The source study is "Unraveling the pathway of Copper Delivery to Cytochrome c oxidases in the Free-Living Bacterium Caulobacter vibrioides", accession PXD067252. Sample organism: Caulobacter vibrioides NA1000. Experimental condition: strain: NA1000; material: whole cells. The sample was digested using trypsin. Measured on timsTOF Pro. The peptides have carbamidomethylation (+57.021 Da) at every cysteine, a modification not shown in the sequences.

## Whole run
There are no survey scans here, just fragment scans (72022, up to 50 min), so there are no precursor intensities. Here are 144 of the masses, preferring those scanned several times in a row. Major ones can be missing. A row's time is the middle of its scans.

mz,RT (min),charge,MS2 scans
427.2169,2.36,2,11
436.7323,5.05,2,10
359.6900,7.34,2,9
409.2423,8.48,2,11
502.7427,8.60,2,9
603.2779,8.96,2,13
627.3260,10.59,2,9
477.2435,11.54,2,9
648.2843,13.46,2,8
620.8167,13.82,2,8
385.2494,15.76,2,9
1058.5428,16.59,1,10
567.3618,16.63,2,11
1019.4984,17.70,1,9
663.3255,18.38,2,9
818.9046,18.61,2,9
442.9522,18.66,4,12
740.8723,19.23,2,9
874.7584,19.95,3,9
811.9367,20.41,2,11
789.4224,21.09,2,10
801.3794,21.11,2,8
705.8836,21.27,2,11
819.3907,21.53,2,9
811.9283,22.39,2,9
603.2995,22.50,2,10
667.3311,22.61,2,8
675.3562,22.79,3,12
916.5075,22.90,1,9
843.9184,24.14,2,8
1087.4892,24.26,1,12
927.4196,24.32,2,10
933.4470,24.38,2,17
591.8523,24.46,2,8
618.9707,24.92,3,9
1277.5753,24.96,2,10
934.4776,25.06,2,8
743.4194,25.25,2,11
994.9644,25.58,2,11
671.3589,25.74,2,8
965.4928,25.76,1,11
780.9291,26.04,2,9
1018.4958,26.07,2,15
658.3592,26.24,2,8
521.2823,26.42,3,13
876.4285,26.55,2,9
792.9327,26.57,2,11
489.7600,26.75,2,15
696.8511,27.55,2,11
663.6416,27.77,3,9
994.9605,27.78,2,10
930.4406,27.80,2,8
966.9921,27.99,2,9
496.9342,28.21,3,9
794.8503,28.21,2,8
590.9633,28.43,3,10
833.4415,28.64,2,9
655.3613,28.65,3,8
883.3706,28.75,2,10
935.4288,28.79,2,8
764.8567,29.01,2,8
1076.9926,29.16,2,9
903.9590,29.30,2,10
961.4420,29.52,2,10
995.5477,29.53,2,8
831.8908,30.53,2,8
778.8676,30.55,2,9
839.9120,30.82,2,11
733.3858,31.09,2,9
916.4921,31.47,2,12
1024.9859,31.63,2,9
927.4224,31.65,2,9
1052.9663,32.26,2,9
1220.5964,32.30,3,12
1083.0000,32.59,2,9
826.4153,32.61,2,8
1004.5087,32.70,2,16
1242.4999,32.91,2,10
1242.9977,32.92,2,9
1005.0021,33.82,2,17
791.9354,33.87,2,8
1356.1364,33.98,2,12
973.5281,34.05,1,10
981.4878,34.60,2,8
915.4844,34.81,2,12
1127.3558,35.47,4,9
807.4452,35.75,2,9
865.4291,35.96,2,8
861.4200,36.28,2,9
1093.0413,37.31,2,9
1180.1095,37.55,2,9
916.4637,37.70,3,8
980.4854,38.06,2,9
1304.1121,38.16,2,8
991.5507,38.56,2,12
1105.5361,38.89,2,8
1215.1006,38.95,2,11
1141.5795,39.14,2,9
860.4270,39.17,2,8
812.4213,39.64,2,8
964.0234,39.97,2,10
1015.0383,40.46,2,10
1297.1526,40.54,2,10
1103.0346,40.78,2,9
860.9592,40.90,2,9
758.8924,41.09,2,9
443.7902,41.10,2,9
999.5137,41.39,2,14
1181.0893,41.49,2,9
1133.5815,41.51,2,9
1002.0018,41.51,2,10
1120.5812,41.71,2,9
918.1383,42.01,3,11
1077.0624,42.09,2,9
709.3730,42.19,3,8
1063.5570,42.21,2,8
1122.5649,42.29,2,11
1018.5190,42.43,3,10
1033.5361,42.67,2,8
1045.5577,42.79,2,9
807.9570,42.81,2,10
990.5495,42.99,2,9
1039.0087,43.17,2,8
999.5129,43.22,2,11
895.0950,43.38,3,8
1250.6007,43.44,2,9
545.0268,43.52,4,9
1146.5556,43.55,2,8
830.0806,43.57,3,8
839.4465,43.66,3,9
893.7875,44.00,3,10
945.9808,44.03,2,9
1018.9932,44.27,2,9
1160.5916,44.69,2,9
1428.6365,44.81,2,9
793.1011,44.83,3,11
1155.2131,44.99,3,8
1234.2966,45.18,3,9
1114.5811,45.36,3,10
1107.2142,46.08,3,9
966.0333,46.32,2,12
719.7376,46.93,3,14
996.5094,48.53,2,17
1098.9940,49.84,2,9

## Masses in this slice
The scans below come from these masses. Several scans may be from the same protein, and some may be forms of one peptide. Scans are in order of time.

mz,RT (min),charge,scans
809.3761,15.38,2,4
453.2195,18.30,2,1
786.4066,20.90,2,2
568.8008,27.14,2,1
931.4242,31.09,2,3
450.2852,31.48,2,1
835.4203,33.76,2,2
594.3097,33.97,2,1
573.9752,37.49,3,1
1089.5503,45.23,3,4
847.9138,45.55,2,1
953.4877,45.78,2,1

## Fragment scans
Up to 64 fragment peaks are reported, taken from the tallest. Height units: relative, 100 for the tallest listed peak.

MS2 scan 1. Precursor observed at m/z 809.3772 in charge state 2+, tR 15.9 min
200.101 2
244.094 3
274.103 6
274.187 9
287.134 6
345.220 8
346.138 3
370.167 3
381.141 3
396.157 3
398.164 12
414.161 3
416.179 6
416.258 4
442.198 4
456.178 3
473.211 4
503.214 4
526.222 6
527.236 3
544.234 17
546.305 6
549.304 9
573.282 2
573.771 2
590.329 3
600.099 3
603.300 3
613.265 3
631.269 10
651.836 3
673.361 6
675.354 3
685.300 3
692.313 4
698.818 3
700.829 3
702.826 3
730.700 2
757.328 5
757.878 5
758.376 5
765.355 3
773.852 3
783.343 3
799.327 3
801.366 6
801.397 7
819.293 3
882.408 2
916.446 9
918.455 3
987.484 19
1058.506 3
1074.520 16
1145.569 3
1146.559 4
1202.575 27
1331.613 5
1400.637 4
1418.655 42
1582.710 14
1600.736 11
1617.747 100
Proposed sequence: AQSEGASANEQEAAVR, high
From: Tetratricopeptide repeat family protein (CCNA_00637, A0A0H3C7F7)
Peak annotations: y2+ (274.19); y3+ (345.22); y4+ (416.26); y6+ (673.36); y8+ (916.45); y9+ (987.48); y10+ (1074.52); y11+ (1145.57); y11++ (573.28); y12+ (1202.58); y13+ (1331.61); y14+ (1418.66); y15++ (773.85); b2+ (200.10); b3+ (287.13); b4+ (416.18); b6+ (544.23); b7+ (631.27); y14-H2O+ (1400.64); y14-H2O++ (700.83); y15-NH3++ (765.36); b4-H2O+ (398.16); b5-NH3+ (456.18); b6-H2O+ (526.22); b7-H2O+ (613.27); b9-NH3+ (799.33); prec+ (1617.75); int(NE) (244.09); int(SEG) (274.10)

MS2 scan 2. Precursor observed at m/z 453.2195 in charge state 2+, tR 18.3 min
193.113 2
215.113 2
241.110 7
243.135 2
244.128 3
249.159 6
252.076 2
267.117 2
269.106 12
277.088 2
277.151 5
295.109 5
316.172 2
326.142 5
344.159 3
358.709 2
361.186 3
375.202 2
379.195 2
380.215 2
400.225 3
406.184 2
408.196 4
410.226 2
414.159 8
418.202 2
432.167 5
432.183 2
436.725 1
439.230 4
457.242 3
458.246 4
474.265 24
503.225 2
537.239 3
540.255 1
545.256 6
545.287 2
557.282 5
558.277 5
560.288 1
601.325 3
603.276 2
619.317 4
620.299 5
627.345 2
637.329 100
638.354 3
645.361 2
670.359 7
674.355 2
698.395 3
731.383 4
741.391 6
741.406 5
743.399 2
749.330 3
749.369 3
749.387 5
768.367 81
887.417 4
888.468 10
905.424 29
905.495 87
Proposed sequence: HMYLEGR, high
From: Uncharacterized protein (CCNA_00478, A0A0H3C6Y3)
Peak annotations: y3+ (361.19); y4+ (474.27); y5+ (637.33); y6+ (768.37); b2+ (269.11); b3+ (432.17); b4+ (545.26); y2-NH3+ (215.11); y3-NH3+ (344.16); y4-NH3+ (457.24); y5-H2O+ (619.32); y5-NH3+ (620.30); b3-H2O+ (414.16); a2+ (241.11); prec+ (905.42); int(LE) (243.14); int(YL-CO) (249.16); int(MY-CO) (267.12); int(YL) (277.15); int(MY) (295.11); int(MYL) (408.20); int(MYLE) (537.24)

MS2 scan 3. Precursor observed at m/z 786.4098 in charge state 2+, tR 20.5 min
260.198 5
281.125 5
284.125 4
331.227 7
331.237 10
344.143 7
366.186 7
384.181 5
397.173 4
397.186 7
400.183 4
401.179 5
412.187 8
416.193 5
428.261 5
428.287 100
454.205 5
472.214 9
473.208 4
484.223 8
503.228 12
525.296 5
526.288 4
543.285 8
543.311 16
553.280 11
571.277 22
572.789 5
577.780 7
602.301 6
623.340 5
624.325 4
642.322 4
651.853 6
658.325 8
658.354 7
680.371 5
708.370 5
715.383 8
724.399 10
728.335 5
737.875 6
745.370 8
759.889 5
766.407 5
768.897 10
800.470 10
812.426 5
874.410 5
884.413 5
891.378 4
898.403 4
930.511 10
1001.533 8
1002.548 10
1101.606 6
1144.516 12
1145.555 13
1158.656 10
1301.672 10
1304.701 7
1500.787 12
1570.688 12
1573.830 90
Proposed sequence: AAQGSGVAMQKDPALK, high
From: Cystine-binding protein (CCNA_01508, A0A0H3C890)
Peak annotations: y2+ (260.20); y3+ (331.24); y4+ (428.29); y5+ (543.31); y8+ (930.51); y9+ (1001.53); y13+ (1301.67); y14++ (715.38); y15+ (1500.79); b6+ (472.21); b7+ (571.28); b8+ (642.32); y5-H2O+ (525.30); y5-NH3+ (526.29); b5-H2O+ (397.19); b6-H2O+ (454.21); b7-H2O+ (553.28); a7+ (543.29); int(DPA) (284.13); int(MQKD) (503.23)

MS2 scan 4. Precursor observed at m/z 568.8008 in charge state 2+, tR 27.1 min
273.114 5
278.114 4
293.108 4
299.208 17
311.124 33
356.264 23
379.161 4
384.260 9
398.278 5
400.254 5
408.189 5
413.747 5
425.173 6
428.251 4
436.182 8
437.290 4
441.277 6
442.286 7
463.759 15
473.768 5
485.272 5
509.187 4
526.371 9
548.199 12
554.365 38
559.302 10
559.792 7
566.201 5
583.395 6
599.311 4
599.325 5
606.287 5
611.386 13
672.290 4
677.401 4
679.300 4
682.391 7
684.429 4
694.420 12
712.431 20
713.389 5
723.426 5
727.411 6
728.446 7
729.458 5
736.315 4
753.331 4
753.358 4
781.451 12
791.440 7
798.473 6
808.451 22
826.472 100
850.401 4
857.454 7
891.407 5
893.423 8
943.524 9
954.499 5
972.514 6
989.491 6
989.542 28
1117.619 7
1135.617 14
Proposed sequence: KVGVGLGTNYE, high
From: Cystine-binding protein (CCNA_01508, A0A0H3C890)
Peak annotations: y2+ (311.12); y3+ (425.17); y7+ (753.33); b4+ (384.26); b5+ (441.28); b6+ (554.37); b7+ (611.39); b8+ (712.43); b9+ (826.47); b9++ (413.75); b10+ (989.54); y2-H2O+ (293.11); y4-NH3+ (509.19); y5-NH3+ (566.20); y6-NH3+ (679.30); y7-NH3+ (736.32); y9-H2O+ (891.41); b8-H2O+ (694.42); b10-NH3+ (972.51); a4+ (356.26); a6+ (526.37); a7+ (583.40); prec-H2O++ (559.79); int(NY) (278.11); int(TNY) (379.16); int(GTNY) (436.18)

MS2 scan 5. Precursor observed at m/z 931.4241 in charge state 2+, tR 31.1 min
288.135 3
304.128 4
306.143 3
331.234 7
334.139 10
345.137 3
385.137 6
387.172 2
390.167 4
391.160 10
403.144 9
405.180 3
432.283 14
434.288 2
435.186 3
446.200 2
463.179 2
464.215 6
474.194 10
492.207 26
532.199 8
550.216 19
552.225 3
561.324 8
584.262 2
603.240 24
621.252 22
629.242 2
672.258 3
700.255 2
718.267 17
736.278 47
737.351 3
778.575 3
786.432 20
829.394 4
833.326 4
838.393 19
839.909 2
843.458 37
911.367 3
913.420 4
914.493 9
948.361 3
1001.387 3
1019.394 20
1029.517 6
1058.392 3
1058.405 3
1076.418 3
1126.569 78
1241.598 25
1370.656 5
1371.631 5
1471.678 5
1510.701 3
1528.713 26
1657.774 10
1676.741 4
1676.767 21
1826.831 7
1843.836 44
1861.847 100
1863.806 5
Proposed sequence: DAFGTEDPDAGPQETALK, high
From: Uncharacterized protein (CCNA_00478, A0A0H3C6Y3)
Peak annotations: y3+ (331.23); y4+ (432.28); y5+ (561.32); y7+ (786.43); y8+ (843.46); y9+ (914.49); y10+ (1029.52); y11+ (1126.57); y12+ (1241.60); y13+ (1370.66); y14+ (1471.68); y15+ (1528.71); y16++ (838.39); b3+ (334.14); b4+ (391.16); b5+ (492.21); b6+ (621.25); b7+ (736.28); b8+ (833.33); b9+ (948.36); b10+ (1019.39); b11+ (1076.42); y15-H2O+ (1510.70); y16-H2O+ (1657.77); y16-H2O++ (829.39); b5-H2O+ (474.19); b6-H2O+ (603.24); b7-H2O+ (718.27); b10-H2O+ (1001.39); b11-H2O+ (1058.41); a3+ (306.14); a5+ (464.22); prec+ (1861.85); int(GTED) (403.14); int(FGTE) (435.19)

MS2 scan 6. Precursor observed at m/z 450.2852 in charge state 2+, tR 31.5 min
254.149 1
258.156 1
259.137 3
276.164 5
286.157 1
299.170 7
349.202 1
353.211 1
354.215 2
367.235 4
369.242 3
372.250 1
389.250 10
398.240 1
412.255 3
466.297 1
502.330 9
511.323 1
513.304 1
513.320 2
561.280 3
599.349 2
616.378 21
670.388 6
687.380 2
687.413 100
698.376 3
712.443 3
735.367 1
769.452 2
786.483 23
Proposed sequence: LVANLITR, high
From: Ribose-phosphate pyrophosphokinase (prs, B8GZV1)
Peak annotations: y2+ (276.16); y3+ (389.25); y4+ (502.33); y5+ (616.38); y6+ (687.41); y7+ (786.48); b4+ (398.24); b5+ (511.32); y2-H2O+ (258.16); y2-NH3+ (259.14); y5-NH3+ (599.35); y6-NH3+ (670.39); y7-NH3+ (769.45); int(ANL) (299.17); int(ANLI) (412.26)

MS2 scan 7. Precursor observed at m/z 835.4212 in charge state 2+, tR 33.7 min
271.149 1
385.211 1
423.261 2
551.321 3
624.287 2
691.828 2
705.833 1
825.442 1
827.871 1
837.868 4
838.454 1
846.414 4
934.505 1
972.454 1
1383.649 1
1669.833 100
Proposed sequence: GGRPVTYDWSGAYLK, fairly high
From: Uncharacterized protein (CCNA_00478, A0A0H3C6Y3)
Peak annotations: y3+ (423.26); y5+ (551.32); b3+ (271.15); b8+ (846.41); b12++ (624.29); b13++ (705.83); y12-NH3++ (691.83); prec+ (1669.83)

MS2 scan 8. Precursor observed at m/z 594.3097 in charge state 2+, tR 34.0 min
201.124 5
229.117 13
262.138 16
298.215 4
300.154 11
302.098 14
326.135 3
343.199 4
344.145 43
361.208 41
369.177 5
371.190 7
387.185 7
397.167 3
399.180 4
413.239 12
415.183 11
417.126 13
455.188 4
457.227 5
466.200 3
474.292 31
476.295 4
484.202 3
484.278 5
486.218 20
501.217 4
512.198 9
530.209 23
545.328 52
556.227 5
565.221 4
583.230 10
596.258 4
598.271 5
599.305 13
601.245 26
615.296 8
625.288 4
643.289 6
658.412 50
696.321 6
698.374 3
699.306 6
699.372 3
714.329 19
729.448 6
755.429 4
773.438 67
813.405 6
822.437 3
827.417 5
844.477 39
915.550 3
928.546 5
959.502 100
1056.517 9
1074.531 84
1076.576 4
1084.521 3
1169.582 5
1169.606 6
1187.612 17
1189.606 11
Proposed sequence: LDDADLAIVDK, high
From: Ribose-phosphate pyrophosphokinase (prs, B8GZV1)
Peak annotations: y2+ (262.14); y3+ (361.21); y4+ (474.29); y5+ (545.33); y6+ (658.41); y7+ (773.44); y8+ (844.48); y9+ (959.50); y10+ (1074.53); b2+ (229.12); b3+ (344.15); b4+ (415.18); b5+ (530.21); b6+ (643.29); b7+ (714.33); b8+ (827.42); y3-H2O+ (343.20); y7-H2O+ (755.43); y10-H2O+ (1056.52); b3-H2O+ (326.14); b4-H2O+ (397.17); b5-H2O+ (512.20); b7-H2O+ (696.32); a2+ (201.12); a4+ (387.19); a6+ (615.30); prec+ (1187.61); int(ADL) (300.15); int(DDA) (302.10); int(ADLA) (371.19); int(DLAI) (413.24); int(DDAD) (417.13)

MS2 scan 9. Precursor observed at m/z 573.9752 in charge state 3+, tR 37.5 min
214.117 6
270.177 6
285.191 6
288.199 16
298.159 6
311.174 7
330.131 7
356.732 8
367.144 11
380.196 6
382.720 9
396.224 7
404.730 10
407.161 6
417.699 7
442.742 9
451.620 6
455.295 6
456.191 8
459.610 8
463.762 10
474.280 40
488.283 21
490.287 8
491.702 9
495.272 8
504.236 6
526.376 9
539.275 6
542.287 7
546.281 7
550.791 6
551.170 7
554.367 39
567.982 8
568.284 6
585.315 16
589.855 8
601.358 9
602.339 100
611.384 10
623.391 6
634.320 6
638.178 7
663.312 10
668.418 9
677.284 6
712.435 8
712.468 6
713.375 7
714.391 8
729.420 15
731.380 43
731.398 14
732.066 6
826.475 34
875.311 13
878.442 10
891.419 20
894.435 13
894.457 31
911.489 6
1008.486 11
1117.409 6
Compared with scan 4, the neutral mass is about 583.32 Da heavier. Shared peaks include scan 4's b6+, b7+, b8+ and b9+. Shifted by that mass: that scan's y3+ to 1008.49 (y7+ here).
Proposed sequence: KVGVGLGTNYEQWLR, high
From: Cystine-binding protein (CCNA_01508, A0A0H3C890)
Peak annotations: y2+ (288.20); y3+ (474.28); y4+ (602.34); y5+ (731.38); y7+ (1008.49); b3+ (285.19); b6+ (554.37); b7+ (611.38); b8+ (712.44); b9+ (826.48); b10++ (495.27); y4-NH3+ (585.32); y5-H2O+ (713.38); b11-H2O++ (550.79); int(GVG) (214.12)

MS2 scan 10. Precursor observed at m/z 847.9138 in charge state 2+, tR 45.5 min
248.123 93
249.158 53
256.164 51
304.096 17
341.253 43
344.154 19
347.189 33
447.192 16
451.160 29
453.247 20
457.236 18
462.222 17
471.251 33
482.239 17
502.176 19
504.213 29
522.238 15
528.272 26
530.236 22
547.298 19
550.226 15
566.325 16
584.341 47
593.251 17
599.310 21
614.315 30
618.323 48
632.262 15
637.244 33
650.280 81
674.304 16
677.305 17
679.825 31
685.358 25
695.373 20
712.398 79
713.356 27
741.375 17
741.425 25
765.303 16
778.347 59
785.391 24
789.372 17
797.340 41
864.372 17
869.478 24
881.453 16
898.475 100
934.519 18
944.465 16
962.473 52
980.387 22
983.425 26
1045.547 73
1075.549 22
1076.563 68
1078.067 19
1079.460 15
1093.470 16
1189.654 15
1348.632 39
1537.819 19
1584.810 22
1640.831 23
Proposed sequence: LAAISQQWFGMDVTQ, high
From: Cystine-binding protein (CCNA_01508, A0A0H3C890)
Peak annotations: y2+ (248.12); y3+ (347.19); y4+ (462.22); y5+ (593.25); y6+ (650.28); y7+ (797.34); y8+ (983.43); b3+ (256.16); b6+ (584.34); b7+ (712.40); b8+ (898.48); b9+ (1045.55); b12+ (1348.63); y6-H2O+ (632.26); y9-H2O+ (1093.47); b6-H2O+ (566.33); b7-NH3+ (695.37); b8-NH3+ (881.45); int(GMD) (304.10); int(SQQ) (344.15); int(MDVT) (447.19); int(FGMD) (451.16); int(ISQQ) (457.24); int(SQQW) (530.24)

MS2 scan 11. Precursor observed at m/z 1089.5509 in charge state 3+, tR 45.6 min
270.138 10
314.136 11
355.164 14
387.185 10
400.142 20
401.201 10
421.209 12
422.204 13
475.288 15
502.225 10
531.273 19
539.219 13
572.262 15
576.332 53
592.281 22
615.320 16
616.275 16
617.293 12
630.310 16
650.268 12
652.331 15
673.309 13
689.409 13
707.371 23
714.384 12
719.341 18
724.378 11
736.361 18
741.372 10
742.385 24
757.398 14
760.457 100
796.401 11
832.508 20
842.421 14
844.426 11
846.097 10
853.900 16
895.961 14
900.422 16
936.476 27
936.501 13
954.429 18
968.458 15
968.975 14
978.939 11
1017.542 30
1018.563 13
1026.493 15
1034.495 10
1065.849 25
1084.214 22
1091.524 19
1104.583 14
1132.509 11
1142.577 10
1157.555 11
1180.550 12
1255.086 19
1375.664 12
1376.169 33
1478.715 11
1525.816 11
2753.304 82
Proposed sequence: no peptide assigned
A peptide near this m/z would explain some peaks: APDAATTLTLDAYATQTQTGGLSDAAALTNTLK (3+, m/z 1089.22): b4+ (355.16); y4+ (475.29); y5+ (576.33); y7+ (760.46); b9+ (842.42); y11+ (1104.58)

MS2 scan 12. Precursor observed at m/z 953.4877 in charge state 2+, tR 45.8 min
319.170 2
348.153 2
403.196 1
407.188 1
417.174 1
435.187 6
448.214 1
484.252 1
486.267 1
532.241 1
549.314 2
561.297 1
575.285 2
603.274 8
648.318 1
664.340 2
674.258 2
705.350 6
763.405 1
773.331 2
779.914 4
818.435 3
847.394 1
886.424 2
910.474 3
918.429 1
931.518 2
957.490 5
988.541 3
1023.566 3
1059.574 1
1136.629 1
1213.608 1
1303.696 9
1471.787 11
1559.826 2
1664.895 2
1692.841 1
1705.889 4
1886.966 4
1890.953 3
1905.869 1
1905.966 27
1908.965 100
Proposed sequence: AEFSPAPFAGLLGSLESGR, high
From: Cystine-binding protein (CCNA_01508, A0A0H3C890)
Peak annotations: y3+ (319.17); y4+ (448.21); y5+ (561.30); y7+ (705.35); y8+ (818.44); y9+ (931.52); y10+ (988.54); y11+ (1059.57); y13+ (1303.70); y15+ (1471.79); y16++ (779.91); y17+ (1705.89); b3+ (348.15); b4+ (435.19); b5+ (532.24); b6+ (603.27); b8+ (847.39); b9+ (918.43); b4-H2O+ (417.17); a6+ (575.29); prec+ (1905.97); int(FSPA) (403.20); int(PAPFA) (484.25); int(PFAGL) (486.27)

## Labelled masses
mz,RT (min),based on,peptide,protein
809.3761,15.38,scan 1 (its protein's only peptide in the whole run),AQSEGASANEQEAAVR,Tetratricopeptide repeat family protein (A0A0H3C7F7) (rests on one peptide)
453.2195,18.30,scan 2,HMYLEGR,Uncharacterized protein (A0A0H3C6Y3)
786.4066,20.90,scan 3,AAQGSGVAMQKDPALK,Cystine-binding protein (A0A0H3C890)
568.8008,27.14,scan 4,KVGVGLGTNYE,Cystine-binding protein (A0A0H3C890)
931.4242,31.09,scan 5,DAFGTEDPDAGPQETALK,Uncharacterized protein (A0A0H3C6Y3)
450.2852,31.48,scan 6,LVANLITR,prs
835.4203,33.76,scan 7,GGRPVTYDWSGAYLK,Uncharacterized protein (A0A0H3C6Y3)
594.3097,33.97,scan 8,LDDADLAIVDK,prs
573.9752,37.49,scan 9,KVGVGLGTNYEQWLR,Cystine-binding protein (A0A0H3C890)
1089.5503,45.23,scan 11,no label,-
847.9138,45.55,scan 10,LAAISQQWFGMDVTQ,Cystine-binding protein (A0A0H3C890)
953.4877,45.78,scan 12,AEFSPAPFAGLLGSLESGR,Cystine-binding protein (A0A0H3C890)

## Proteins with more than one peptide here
- Scans 2, 5 and 7: 3 peptides of Uncharacterized protein (CCNA_00478, A0A0H3C6Y3). These scans cover residues 169-183, 188-194 and 210-227 of its 245 residues.
- Scans 3, 4, 9, 10 and 12: 5 peptides of Cystine-binding protein (CCNA_01508, A0A0H3C890). These scans cover residues 80-98, 148-162, 216-231 and 247-261 of its 261 residues.
- Scans 6 and 8: 2 peptides of Ribose-phosphate pyrophosphokinase (prs, B8GZV1). These scans cover residues 108-115 and 182-192 of its 312 residues.